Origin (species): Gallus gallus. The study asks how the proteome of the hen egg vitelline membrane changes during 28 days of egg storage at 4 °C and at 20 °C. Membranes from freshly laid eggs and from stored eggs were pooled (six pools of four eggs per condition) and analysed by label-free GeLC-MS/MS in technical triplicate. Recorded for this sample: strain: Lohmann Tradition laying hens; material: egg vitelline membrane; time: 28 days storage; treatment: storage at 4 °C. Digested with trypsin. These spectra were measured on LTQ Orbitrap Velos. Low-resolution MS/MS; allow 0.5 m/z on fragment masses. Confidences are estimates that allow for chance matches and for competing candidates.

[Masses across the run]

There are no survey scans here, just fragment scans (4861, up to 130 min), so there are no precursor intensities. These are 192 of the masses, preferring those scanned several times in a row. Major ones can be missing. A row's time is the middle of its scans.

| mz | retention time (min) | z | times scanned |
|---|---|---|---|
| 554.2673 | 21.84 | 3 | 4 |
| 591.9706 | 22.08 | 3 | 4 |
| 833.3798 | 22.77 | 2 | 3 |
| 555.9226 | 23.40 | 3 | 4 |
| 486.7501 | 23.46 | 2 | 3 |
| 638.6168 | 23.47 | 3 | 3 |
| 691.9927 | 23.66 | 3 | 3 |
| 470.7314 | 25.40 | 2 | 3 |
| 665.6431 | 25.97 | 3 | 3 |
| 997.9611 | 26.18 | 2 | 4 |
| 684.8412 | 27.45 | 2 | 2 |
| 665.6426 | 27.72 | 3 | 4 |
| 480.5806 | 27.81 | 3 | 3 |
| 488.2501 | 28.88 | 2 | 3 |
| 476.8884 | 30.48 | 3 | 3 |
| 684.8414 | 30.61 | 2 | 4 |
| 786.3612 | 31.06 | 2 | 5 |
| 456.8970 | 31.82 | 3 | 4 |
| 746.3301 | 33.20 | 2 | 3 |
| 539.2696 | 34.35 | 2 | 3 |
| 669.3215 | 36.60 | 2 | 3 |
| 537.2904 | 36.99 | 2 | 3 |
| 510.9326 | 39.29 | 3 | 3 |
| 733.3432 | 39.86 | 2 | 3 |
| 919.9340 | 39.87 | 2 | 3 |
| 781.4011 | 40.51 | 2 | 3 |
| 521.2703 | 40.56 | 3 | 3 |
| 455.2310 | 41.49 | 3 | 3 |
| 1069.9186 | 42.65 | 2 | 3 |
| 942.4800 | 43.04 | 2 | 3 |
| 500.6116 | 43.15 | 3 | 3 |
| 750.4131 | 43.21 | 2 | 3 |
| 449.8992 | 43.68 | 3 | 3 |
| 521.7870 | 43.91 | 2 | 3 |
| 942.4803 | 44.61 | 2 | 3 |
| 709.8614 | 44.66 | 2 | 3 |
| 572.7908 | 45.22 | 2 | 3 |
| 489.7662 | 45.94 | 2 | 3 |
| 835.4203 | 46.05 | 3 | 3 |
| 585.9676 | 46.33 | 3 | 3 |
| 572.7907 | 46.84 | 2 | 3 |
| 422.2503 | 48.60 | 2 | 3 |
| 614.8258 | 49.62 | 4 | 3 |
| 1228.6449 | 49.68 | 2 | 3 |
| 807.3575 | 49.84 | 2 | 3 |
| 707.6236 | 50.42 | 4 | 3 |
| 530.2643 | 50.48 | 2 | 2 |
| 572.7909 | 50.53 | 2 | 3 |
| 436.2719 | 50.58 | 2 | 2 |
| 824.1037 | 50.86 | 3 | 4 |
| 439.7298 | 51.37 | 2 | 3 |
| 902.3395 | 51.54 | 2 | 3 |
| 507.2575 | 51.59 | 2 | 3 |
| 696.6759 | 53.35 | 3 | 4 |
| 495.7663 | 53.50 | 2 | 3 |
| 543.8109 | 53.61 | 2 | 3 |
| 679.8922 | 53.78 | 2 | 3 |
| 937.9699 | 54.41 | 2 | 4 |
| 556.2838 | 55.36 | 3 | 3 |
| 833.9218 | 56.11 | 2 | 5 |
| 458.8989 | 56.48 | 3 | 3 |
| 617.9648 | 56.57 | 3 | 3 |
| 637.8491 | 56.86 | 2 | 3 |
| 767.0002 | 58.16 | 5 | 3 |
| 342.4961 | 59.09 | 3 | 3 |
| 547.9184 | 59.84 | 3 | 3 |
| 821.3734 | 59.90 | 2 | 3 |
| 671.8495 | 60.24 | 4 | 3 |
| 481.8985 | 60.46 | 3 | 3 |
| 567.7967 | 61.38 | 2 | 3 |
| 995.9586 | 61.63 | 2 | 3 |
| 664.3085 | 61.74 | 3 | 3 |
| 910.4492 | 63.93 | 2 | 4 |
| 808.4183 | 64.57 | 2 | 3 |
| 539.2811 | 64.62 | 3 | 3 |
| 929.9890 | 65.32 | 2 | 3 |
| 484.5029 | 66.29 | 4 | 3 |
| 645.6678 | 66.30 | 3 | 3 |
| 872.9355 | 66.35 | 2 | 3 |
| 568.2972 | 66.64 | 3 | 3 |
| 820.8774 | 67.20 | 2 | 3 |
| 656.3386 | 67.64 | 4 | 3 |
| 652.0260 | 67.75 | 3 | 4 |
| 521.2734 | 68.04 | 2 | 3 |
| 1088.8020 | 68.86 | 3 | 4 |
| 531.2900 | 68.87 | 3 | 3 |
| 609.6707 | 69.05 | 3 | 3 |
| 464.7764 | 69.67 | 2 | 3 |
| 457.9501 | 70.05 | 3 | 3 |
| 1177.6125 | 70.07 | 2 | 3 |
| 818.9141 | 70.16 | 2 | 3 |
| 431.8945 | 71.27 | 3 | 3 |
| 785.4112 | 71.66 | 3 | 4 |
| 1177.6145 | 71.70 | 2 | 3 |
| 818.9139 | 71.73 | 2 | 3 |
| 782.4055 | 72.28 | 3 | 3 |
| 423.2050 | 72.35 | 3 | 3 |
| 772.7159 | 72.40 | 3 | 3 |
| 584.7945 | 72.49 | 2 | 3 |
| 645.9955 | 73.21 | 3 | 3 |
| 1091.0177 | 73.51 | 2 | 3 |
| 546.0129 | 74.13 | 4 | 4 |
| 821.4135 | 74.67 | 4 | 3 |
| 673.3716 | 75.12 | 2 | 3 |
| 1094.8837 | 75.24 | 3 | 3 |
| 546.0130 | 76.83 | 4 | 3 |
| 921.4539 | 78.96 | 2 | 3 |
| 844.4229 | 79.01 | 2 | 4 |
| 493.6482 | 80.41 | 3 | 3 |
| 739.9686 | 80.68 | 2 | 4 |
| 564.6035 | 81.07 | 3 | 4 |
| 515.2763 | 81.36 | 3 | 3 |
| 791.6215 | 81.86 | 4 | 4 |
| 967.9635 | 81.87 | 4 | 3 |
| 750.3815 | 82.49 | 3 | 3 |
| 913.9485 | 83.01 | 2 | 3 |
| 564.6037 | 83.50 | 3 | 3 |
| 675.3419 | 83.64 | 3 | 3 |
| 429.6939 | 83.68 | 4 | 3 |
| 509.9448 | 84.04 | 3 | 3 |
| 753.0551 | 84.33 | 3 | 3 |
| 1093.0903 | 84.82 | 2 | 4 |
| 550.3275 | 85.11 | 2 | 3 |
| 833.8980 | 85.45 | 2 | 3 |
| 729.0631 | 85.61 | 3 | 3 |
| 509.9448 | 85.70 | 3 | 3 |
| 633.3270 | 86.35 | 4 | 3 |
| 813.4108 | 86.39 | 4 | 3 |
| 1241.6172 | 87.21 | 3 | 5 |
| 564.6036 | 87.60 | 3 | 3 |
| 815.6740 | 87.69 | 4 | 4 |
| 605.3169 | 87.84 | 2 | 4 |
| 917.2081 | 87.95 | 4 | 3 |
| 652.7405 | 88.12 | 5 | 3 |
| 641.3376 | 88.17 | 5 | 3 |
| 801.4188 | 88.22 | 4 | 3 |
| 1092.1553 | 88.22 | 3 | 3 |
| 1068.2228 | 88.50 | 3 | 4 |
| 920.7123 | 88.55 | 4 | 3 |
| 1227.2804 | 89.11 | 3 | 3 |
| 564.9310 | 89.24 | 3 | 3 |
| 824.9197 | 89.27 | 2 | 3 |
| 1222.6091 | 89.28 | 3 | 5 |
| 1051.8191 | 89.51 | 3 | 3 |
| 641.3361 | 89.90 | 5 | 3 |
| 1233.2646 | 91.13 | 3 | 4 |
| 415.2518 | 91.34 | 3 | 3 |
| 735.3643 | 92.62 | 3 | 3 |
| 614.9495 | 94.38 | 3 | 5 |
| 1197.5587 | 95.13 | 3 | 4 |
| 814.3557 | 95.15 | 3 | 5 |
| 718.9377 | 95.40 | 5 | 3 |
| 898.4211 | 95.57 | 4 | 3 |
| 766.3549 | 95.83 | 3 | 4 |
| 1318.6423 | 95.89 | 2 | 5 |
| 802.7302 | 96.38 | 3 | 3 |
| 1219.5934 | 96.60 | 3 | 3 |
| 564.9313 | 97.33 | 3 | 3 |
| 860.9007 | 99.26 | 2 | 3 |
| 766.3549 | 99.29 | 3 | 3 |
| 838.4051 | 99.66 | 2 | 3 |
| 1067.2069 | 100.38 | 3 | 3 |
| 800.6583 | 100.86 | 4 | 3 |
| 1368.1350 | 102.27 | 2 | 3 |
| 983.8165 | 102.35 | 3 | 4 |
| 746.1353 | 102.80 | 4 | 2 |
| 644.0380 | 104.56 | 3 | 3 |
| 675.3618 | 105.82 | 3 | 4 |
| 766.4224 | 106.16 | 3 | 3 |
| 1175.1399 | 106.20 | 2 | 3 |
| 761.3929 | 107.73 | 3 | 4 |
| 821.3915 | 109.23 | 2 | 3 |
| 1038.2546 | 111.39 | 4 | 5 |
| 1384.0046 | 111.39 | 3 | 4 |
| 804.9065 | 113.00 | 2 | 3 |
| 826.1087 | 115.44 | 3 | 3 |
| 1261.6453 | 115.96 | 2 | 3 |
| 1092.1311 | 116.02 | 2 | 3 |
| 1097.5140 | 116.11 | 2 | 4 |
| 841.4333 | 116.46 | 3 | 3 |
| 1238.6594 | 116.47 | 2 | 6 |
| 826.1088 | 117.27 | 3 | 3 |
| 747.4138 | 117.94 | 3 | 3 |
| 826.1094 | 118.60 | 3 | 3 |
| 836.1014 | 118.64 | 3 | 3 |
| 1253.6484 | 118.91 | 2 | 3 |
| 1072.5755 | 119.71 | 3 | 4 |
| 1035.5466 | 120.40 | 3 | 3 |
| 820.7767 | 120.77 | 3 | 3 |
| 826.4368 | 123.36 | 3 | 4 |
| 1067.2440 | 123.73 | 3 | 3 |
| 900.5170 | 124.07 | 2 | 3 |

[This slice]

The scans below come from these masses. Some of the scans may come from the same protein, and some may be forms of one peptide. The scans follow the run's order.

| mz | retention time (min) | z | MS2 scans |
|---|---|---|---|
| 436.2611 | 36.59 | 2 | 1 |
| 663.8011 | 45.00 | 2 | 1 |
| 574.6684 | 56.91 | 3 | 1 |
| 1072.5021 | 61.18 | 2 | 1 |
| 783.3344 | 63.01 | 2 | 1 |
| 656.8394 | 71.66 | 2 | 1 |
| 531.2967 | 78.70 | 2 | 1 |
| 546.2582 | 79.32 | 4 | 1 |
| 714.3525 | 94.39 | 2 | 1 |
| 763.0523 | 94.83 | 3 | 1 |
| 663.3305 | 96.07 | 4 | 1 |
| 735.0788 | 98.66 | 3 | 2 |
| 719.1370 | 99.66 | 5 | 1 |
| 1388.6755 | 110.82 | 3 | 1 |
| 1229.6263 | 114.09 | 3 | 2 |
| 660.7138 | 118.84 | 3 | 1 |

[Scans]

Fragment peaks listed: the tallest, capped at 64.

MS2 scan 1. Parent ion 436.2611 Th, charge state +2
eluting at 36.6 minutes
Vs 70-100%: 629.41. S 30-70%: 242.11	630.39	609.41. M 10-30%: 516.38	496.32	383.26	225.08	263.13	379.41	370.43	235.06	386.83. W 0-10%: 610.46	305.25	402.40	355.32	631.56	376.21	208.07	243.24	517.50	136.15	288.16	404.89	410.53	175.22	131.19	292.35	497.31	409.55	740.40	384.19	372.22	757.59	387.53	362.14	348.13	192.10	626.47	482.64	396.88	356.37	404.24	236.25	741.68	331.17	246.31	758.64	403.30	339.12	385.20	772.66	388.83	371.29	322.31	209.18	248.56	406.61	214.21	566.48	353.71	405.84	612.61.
Peptide call: VYILHAR
How sure: 0.99
From: Zona pellucida glycoprotein 1 (ZP1, A0A8V0Z7G6)
Marked peaks:
| m/z | ion |
|---|---|
| 175.22 | y1 |
| 383.26 | y3 |
| 496.32 | y4 |
| 609.41 | y5 |
| 386.83 | y6²⁺ |
| 263.13 | b2 |
| 376.21 | b3 |
| 626.47 | b5 |
| 235.06 | a2 |
| 136.15 | Y immonium |
| 384.19 | y3 iso1 |
| 497.31 | y4 iso1 |
| 610.46 | y5 iso1 |

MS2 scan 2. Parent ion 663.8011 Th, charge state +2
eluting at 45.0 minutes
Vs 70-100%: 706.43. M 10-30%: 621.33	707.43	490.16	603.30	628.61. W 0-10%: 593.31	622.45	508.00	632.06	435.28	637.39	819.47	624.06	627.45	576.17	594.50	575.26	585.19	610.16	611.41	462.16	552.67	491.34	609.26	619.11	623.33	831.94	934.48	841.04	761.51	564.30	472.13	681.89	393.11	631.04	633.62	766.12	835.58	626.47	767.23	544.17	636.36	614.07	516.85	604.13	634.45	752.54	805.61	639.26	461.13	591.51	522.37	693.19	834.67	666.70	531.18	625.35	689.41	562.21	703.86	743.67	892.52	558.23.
Peptide call: YGGDDIPSSPYR
How sure: 0.99
From: Filamin B (FLNB, A0A1D5NYG3)
Marked peaks:
| m/z | ion |
|---|---|
| 435.28 | y3 |
| 522.37 | y4 |
| 609.26 | y5 |
| 706.43 | y6 |
| 819.47 | y7 |
| 934.48 | y8 |
| 393.11 | b4 |
| 621.33 | b6 |
| 490.16 | b5-H2O |
| 603.30 | b6-H2O |
| 593.31 | a6 |
| 491.34 | b5-H2O iso1 |
| 604.13 | b6-H2O iso1 |
| 622.45 | b6 iso1 |
| 707.43 | y6 iso1 |

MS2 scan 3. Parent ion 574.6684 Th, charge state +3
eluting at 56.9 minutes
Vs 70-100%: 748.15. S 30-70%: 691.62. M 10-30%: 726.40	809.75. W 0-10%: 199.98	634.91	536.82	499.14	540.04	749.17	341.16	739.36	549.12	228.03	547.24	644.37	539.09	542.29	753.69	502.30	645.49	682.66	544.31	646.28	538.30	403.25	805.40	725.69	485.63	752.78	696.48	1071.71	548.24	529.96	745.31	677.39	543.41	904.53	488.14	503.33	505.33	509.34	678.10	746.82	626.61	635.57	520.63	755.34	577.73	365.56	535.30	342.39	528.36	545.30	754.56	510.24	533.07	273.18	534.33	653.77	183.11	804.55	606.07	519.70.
Peptide call: NLLLNHIVKDQLSSK
How sure: 0.99
From: Transforming growth factor-beta-induced protein ig-h3 (O42390)
Marked peaks:
| m/z | ion |
|---|---|
| 805.40 | y7 |
| 403.25 | y7²⁺ |
| 634.91 | y11²⁺ |
| 691.62 | y12²⁺ |
| 748.15 | y13²⁺ |
| 499.14 | y13³⁺ |
| 536.82 | y14³⁺ |
| 228.03 | b2 |
| 341.16 | b3 |
| 544.31 | y5-H2O |
| 199.98 | a2 |
| 545.30 | y5-H2O iso1 |

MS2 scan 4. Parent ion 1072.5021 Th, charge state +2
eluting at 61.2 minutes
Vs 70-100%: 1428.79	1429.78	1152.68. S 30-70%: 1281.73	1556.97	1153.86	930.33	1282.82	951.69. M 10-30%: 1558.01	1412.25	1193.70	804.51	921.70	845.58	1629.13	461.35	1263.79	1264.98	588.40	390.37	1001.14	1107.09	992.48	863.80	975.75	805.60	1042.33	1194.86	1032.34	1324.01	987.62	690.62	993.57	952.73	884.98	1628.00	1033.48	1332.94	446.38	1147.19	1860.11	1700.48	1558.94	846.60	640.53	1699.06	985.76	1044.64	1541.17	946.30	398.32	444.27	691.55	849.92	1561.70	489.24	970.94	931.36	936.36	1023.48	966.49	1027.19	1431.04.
Peptide call: WVC[+57.0215]AAKFESNFNTQATNR
How sure: 0.99
From: Lysozyme C (LYZ, P00698)
Marked peaks:
| m/z | ion |
|---|---|
| 390.37 | y3 |
| 461.35 | y4 |
| 690.62 | y6 |
| 804.51 | y7 |
| 951.69 | y8 |
| 1152.68 | y10 |
| 1281.73 | y11 |
| 1428.79 | y12 |
| 1556.97 | y13 |
| 1628.00 | y14 |
| 1699.06 | y15 |
| 930.33 | y16²⁺ |
| 446.38 | b3 |
| 588.40 | b5 |
| 992.48 | b8 |
| 1193.70 | b10 |
| 985.76 | b17²⁺ |
| 444.27 | y4-NH3 |
| 845.58 | b7-H2O |
| 805.60 | y7 iso1 |
| 952.73 | y8 iso1 |
| 1153.86 | y10 iso1 |
| 1194.86 | b10 iso1 |
| 1282.82 | y11 iso1 |
| 1429.78 | y12 iso1 |
| 1558.01 | y13 iso1 |

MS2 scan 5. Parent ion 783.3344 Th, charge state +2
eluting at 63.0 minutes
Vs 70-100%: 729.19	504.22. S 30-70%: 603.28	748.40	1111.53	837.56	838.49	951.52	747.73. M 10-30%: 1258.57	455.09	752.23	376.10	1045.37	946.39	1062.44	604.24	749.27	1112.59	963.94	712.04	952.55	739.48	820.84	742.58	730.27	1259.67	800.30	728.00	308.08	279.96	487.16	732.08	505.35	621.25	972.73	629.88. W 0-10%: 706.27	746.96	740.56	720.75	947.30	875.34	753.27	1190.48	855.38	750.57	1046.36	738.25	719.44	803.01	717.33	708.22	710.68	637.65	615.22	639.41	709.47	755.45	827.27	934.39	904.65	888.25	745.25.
Peptide call: C[+57.0215]FFC[+57.0215]NAYVQSNR
How sure: 0.99
From: Ovoinhibitor (SPINK5, P10184)
Marked peaks:
| m/z | ion |
|---|---|
| 376.10 | y3 |
| 504.22 | y4 |
| 603.28 | y5 |
| 837.56 | y7 |
| 951.52 | y8 |
| 1111.53 | y9 |
| 1258.57 | y10 |
| 629.88 | y10²⁺ |
| 308.08 | b2 |
| 455.09 | b3 |
| 615.22 | b4 |
| 729.19 | b5 |
| 800.30 | b6 |
| 1062.44 | b8 |
| 1190.48 | b9 |
| 934.39 | y8-NH3 |
| 946.39 | b7-NH3 |
| 1045.37 | b8-NH3 |
| 505.35 | y4 iso1 |
| 604.24 | y5 iso1 |
| 730.27 | b5 iso1 |
| 947.30 | b7-NH3 iso1 |
| 952.55 | y8 iso1 |
| 1046.36 | b8-NH3 iso1 |
| 1112.59 | y9 iso1 |
| 1259.67 | y10 iso1 |

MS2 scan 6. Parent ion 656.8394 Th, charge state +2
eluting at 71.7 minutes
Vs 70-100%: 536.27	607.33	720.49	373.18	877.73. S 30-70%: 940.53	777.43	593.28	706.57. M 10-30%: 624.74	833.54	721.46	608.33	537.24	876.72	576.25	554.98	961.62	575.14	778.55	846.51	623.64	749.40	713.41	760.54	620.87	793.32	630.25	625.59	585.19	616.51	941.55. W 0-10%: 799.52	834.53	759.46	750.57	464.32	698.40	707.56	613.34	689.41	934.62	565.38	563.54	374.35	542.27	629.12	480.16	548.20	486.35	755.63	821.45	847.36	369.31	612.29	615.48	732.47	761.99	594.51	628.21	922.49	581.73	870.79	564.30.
Peptide call: FGM[+15.9949]QLLAYPTR
How sure: 0.99
From: Zona pellucida glycoprotein 1 (ZP1, A0A8V0Z7G6)
Marked peaks:
| m/z | ion |
|---|---|
| 373.18 | y3 |
| 536.27 | y4 |
| 607.33 | y5 |
| 720.49 | y6 |
| 833.54 | y7 |
| 961.62 | y8 |
| 554.98 | y9²⁺ |
| 480.16 | b4 |
| 593.28 | b5 |
| 777.43 | b7 |
| 940.53 | b8 |
| 576.25 | b5-NH3 |
| 689.41 | b6-NH3 |
| 759.46 | b7-H2O |
| 922.49 | b8-H2O |
| 374.35 | y3 iso1 |
| 537.24 | y4 iso1 |
| 608.33 | y5 iso1 |
| 721.46 | y6 iso1 |
| 778.55 | b7 iso1 |
| 834.53 | y7 iso1 |
| 941.55 | b8 iso1 |

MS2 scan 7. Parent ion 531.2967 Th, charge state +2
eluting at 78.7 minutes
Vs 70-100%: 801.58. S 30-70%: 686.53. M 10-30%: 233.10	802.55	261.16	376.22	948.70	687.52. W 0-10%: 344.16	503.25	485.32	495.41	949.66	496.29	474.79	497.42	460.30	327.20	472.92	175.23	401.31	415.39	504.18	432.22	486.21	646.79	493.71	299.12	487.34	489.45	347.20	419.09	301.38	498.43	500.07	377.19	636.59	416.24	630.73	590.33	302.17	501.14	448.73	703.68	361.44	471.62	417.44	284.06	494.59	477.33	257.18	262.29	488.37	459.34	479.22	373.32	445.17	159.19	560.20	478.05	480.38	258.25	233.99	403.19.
Peptide call: IFDPELSLK
How sure: 0.99
From: Ovostatin (P20740)
Marked peaks:
| m/z | ion |
|---|---|
| 347.20 | y3 |
| 460.30 | y4 |
| 686.53 | y6 |
| 801.58 | y7 |
| 401.31 | y7²⁺ |
| 948.70 | y8 |
| 474.79 | y8²⁺ |
| 261.16 | b2 |
| 376.22 | b3 |
| 233.10 | a2 |
| 377.19 | b3 iso1 |
| 687.52 | y6 iso1 |
| 949.66 | y8 iso1 |

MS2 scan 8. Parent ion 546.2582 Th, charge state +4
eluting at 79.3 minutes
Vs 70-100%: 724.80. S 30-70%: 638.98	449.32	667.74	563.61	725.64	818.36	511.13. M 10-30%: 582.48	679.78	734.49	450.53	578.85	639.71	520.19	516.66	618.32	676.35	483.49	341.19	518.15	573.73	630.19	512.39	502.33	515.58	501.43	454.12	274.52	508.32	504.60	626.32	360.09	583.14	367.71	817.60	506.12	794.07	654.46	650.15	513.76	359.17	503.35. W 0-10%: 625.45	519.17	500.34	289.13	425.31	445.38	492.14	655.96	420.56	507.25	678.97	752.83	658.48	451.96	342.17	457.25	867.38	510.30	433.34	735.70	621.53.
Peptide call: HGLDNYRGYSLGN[+0.9840]WVC[+57.0215]AAK
How sure: 0.95
From: Lysozyme C (LYZ, P00698)
Marked peaks:
| m/z | ion |
|---|---|
| 289.13 | y3 |
| 449.32 | y4 |
| 734.49 | y6 |
| 510.30 | y9²⁺ |
| 457.25 | b8²⁺ |
| 582.48 | b10²⁺ |
| 638.98 | b11²⁺ |
| 667.74 | b12²⁺ |
| 724.80 | b13²⁺ |
| 818.36 | b14²⁺ |
| 867.38 | b15²⁺ |

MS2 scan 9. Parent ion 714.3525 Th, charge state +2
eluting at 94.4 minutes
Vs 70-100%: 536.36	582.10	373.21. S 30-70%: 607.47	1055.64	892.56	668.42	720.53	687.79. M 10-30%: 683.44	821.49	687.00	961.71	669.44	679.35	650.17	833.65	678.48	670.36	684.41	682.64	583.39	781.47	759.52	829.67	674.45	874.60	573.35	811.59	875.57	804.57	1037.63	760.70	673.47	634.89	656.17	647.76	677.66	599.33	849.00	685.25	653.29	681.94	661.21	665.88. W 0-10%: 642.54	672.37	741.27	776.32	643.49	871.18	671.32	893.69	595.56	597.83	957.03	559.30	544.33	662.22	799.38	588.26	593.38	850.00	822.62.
Relative to scan 6, this peptide measures about 115.03 Da heavier. The peaks in common include that scan's y3, y4, y5, y6, y7 and y8. Moved by the same mass: that scan's b7 to 892.56 (b8 here), b8 to 1055.64 (b9 here).
Peptide call: DFGM[+15.9949]QLLAYPTR
How sure: 0.99
From: Zona pellucida glycoprotein 1 (ZP1, A0A8V0Z7G6)
Marked peaks:
| m/z | ion |
|---|---|
| 373.21 | y3 |
| 536.36 | y4 |
| 607.47 | y5 |
| 720.53 | y6 |
| 833.65 | y7 |
| 961.71 | y8 |
| 583.39 | y10²⁺ |
| 821.49 | b7 |
| 892.56 | b8 |
| 1055.64 | b9 |
| 1037.63 | b9-H2O |
| 822.62 | b7 iso1 |
| 893.69 | b8 iso1 |

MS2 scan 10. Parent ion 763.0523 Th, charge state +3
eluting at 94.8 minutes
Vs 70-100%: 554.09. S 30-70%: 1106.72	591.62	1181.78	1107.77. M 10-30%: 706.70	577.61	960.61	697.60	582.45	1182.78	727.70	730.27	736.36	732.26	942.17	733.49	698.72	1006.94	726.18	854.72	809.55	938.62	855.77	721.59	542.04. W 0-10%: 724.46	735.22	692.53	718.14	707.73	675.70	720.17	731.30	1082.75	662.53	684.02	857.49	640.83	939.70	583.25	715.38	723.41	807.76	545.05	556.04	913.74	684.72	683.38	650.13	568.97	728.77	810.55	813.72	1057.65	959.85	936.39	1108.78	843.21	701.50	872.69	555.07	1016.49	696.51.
Peptide call: AGGPGLERGETGVPAEFSIWTR
How sure: 0.90
From: Filamin B (FLNB, A0A1D5NYG3)
Marked peaks:
| m/z | ion |
|---|---|
| 662.53 | y5 |
| 809.55 | y6 |
| 938.62 | y7 |
| 1106.72 | y9 |
| 554.09 | y9²⁺ |
| 582.45 | b7 |
| 1082.75 | b12 |
| 542.04 | b12²⁺ |
| 1181.78 | b13 |
| 591.62 | b13²⁺ |
| 675.70 | b15²⁺ |
| 813.72 | b17²⁺ |
| 913.74 | b19²⁺ |
| 1006.94 | b20²⁺ |
| 810.55 | y6 iso1 |
| 939.70 | y7 iso1 |
| 1107.77 | y9 iso1 |
| 1182.78 | b13 iso1 |

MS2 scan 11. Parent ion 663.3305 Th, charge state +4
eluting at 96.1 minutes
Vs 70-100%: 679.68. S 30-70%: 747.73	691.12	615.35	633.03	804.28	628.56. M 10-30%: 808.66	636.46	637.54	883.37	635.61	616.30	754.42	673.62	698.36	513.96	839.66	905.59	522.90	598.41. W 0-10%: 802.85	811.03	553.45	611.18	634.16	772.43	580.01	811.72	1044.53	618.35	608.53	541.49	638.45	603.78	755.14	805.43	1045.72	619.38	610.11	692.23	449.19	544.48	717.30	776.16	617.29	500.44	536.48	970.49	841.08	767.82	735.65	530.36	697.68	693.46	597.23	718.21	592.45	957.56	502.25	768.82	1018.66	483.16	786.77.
Peptide call: NLC[+57.0215]NIPC[+71.0371]SALLSSDITASVNC[+57.0215]AKK
How sure: 0.40
From: Lysozyme C (LYZ, P00698), if the peptide is right
Marked peaks:
| m/z | ion |
|---|---|
| 691.12 | y13²⁺ |
| 747.73 | y14²⁺ |
| 804.28 | y15²⁺ |
| 839.66 | y16²⁺ |
| 883.37 | y17²⁺ |
| 1018.66 | y19²⁺ |
| 808.66 | y22³⁺ |
| 502.25 | b4 |
| 615.35 | b5 |
| 1044.53 | b9 |
| 522.90 | b9²⁺ |
| 598.41 | b5-NH3 |
| 679.68 | b12²⁺ or y19³⁺ |
| 616.30 | b5 iso1 |

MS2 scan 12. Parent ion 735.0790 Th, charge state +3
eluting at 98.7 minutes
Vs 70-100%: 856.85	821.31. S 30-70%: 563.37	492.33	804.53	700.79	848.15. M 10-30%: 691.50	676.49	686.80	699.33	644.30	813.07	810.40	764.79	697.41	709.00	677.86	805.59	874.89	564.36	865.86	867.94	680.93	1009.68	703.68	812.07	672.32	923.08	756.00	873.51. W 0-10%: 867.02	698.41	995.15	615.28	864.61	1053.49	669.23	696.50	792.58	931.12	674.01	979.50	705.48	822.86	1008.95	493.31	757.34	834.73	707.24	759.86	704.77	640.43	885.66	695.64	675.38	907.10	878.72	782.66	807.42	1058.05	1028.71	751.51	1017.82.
Peptide call: SVGVIKLPYASNGIQIAPYGR
How sure: 0.99
From: Mucin-6 (MUC6, F1NBL0)
Marked peaks:
| m/z | ion |
|---|---|
| 492.33 | y4 |
| 563.37 | y5 |
| 676.49 | y6 |
| 804.53 | y7 |
| 705.48 | y13²⁺ |
| 810.40 | y15²⁺ |
| 874.89 | y16²⁺ |
| 931.12 | y17²⁺ |
| 1028.71 | b10 |
| 700.79 | b14²⁺ |
| 764.79 | b15²⁺ |
| 821.31 | b16²⁺ |
| 856.85 | b17²⁺ |
| 691.50 | b14-H2O²⁺ |
| 812.07 | b16-H2O²⁺ |
| 493.31 | y4 iso1 |
| 564.36 | y5 iso1 |
| 805.59 | y7 iso1 |

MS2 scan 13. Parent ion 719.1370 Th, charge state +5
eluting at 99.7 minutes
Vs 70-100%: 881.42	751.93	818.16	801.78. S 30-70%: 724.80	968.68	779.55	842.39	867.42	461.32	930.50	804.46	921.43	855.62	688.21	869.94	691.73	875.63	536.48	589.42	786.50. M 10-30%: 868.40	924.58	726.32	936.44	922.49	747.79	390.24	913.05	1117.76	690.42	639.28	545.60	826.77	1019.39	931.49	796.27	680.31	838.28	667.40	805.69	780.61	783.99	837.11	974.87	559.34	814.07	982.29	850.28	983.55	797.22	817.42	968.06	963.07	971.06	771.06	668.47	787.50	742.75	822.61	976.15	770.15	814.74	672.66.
Peptide call: HGLDNYRGYSLGNWVC[+57.0215]AAKFESN[+0.9840]FNTQATNR
How sure: 0.40
Next best: HGLDN[+0.9840]YRGYSLGNWVC[+57.0215]AAKFESNFNTQATNR - 0.20; HGLDNYRGYSLGN[+0.9840]WVC[+57.0215]AAKFESNFNTQATNR - 0.15; HGLDNYRGYSLGNWVC[+57.0215]AAKFESNFN[+0.9840]TQATNR - 0.05
Too few site-determining ions to place the modification firmly.
From: Lysozyme C (LYZ, P00698), if the peptide is right
Marked peaks for the leading candidate:
| m/z | ion |
|---|---|
| 390.24 | y3 |
| 461.32 | y4 |
| 589.42 | y5 |
| 690.42 | y6 |
| 804.46 | y7 |
| 779.55 | y13²⁺ |
| 930.50 | y16²⁺ |
| 913.05 | y24³⁺ |
| 1019.39 | y26³⁺ |
| 667.40 | b12²⁺ |
| 817.42 | b14²⁺ |
| 881.42 | b23³⁺ |

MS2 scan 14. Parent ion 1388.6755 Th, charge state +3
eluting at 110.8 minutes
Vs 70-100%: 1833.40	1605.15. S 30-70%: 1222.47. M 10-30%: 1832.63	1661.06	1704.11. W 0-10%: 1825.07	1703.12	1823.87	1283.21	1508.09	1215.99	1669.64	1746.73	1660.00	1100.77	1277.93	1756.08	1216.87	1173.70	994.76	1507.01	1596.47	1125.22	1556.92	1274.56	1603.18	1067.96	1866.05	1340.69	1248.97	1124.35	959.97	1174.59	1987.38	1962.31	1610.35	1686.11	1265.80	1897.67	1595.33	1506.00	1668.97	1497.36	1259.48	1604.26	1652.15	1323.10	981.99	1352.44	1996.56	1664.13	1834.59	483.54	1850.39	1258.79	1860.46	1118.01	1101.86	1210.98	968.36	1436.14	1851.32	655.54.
Peptide call: LASTQPGC[+71.0371]QPTQTTDAFVLFHFPVTQC[+57.0215]GTTVQVIEDR
How sure: 0.35
From: Zona pellucida glycoprotein 1 (ZP1, A0A8V0Z7G6), if the peptide is right
Marked peaks:
| m/z | ion |
|---|---|
| 1118.01 | y10 |
| 1277.93 | y11 |
| 1507.01 | y13 |
| 1703.12 | y15 |
| 1067.96 | y18²⁺ |
| 1124.35 | y19²⁺ |
| 1832.63 | y32²⁺ |
| 655.54 | b7 |
| 1100.77 | y10-NH3 |
| 1686.11 | y15-NH3 |
| 483.54 | b5-H2O |
| 1265.80 | b12-H2O |
| 1101.86 | y10-NH3 iso1 |

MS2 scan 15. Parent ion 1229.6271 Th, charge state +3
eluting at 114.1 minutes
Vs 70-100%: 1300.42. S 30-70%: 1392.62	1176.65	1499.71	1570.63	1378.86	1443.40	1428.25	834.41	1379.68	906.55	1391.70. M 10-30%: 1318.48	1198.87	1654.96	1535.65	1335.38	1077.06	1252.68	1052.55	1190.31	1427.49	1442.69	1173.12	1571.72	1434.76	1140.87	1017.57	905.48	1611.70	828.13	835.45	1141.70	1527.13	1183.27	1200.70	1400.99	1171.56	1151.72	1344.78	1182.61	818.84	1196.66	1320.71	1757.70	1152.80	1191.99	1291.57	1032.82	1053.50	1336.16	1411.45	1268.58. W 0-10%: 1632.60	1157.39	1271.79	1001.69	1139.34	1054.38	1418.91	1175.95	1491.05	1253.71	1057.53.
Peptide call: FSTLVAAIQSAGLM[+15.9949]ENLNRPGTFTVFAPTNEAFR
How sure: 0.90
From: Transforming growth factor-beta-induced protein ig-h3 (O42390)
Marked peaks:
| m/z | ion |
|---|---|
| 834.41 | y7 |
| 905.48 | y8 |
| 1052.55 | y9 |
| 1252.68 | y11 |
| 1654.96 | y15 |
| 828.13 | y15²⁺ |
| 1335.38 | y24²⁺ |
| 1378.86 | y25²⁺ |
| 1442.69 | y26²⁺ |
| 1499.71 | y27²⁺ |
| 1570.63 | y29²⁺ |
| 1318.48 | b25²⁺ |
| 1391.70 | b26²⁺ |
| 1427.49 | b27²⁺ |
| 1151.72 | y10 or y32³⁺ |
| 835.45 | y7 iso1 |
| 1053.50 | y9 iso1 |
| 1253.71 | y11 iso1 |

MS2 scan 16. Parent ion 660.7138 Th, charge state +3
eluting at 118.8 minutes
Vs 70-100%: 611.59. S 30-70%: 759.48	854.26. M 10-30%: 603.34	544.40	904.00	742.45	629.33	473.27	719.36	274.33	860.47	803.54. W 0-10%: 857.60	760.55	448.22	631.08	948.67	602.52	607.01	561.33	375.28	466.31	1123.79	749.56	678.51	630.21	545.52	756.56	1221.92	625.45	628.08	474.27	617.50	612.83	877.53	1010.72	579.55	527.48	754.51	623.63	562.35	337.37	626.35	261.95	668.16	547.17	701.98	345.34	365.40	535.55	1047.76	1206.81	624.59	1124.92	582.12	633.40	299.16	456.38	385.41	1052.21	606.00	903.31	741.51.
Peptide call: NFLGDVIPPGITIVAQAVR
How sure: 0.99
From: Vitellogenin-1 (VTG1, P87498)
Marked peaks:
| m/z | ion |
|---|---|
| 274.33 | y2 |
| 345.34 | y3 |
| 473.27 | y4 |
| 544.40 | y5 |
| 756.56 | y7 |
| 857.60 | y8 |
| 1221.92 | y12 |
| 611.59 | y12²⁺ |
| 668.16 | y13²⁺ |
| 803.54 | y16²⁺ |
| 860.47 | y17²⁺ |
| 375.28 | b3 |
| 759.48 | b7 |
| 1123.79 | b11 |
| 719.36 | b14²⁺ |
| 754.51 | b15²⁺ |
| 854.26 | b17²⁺ |
| 904.00 | b18²⁺ |
| 625.45 | y6-H2O |
| 602.52 | y12-H2O²⁺ |
| 629.33 | b6-NH3 |
| 741.51 | b7-H2O |
| 742.45 | b7-NH3 |
| 474.27 | y4 iso1 |
| 545.52 | y5 iso1 |
| 630.21 | b6-NH3 iso1 |
| 760.55 | b7 iso1 |
| 1124.92 | b11 iso1 |

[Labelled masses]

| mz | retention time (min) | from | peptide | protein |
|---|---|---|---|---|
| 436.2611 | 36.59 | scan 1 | VYILHAR | ZP1 |
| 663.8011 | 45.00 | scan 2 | YGGDDIPSSPYR | FLNB |
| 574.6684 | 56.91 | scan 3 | NLLLNHIVKDQLSSK | Transforming growth factor-beta-induced protein ig-h3 (O42390) |
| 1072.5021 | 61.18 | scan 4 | WVC[+57.0215]AAKFESNFNTQATNR | LYZ |
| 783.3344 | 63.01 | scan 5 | C[+57.0215]FFC[+57.0215]NAYVQSNR | SPINK5 |
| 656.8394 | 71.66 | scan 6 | FGM[+15.9949]QLLAYPTR | ZP1 |
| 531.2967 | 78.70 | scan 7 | IFDPELSLK | Ovostatin (P20740) |
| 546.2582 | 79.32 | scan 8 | HGLDNYRGYSLGN[+0.9840]WVC[+57.0215]AAK | LYZ |
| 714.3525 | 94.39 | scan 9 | DFGM[+15.9949]QLLAYPTR | ZP1 |
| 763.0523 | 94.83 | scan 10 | AGGPGLERGETGVPAEFSIWTR | FLNB |
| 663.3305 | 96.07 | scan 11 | NLC[+57.0215]NIPC[+71.0371]SALLSSDITASVNC[+57.0215]AKK (only a guess) | LYZ, if the peptide is right |
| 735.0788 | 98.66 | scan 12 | SVGVIKLPYASNGIQIAPYGR | MUC6 |
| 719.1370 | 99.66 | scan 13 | HGLDNYRGYSLGNWVC[+57.0215]AAKFESN[+0.9840]FNTQATNR (only a guess) | LYZ, if the peptide is right |
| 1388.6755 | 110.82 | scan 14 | LASTQPGC[+71.0371]QPTQTTDAFVLFHFPVTQC[+57.0215]GTTVQVIEDR (only a guess) | ZP1, if the peptide is right |
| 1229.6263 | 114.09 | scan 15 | FSTLVAAIQSAGLM[+15.9949]ENLNRPGTFTVFAPTNEAFR | Transforming growth factor-beta-induced protein ig-h3 (O42390) |
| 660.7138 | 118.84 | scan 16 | NFLGDVIPPGITIVAQAVR | VTG1 |

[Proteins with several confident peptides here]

- Scans 1, 6 and 9: 3 peptides of Zona pellucida glycoprotein 1 (ZP1, A0A8V0Z7G6). These scans cover residues 77-88 and 780-786 of its 1100 residues. Scan 14 may belong here too.
- Scans 2 and 10: 2 peptides of Filamin B (FLNB, A0A1D5NYG3). These scans cover residues 1643-1654 and 2248-2269 of its 2652 residues.
- Scans 3 and 15: 2 peptides of Transforming growth factor-beta-induced protein ig-h3 (O42390). These scans cover residues 425-439 and 507-540 of its 680 residues.
- Scans 4 and 8: 2 peptides of Lysozyme C (LYZ, P00698). These scans cover residues 33-63 of its 147 residues. Scans 11 and 13 may belong here too.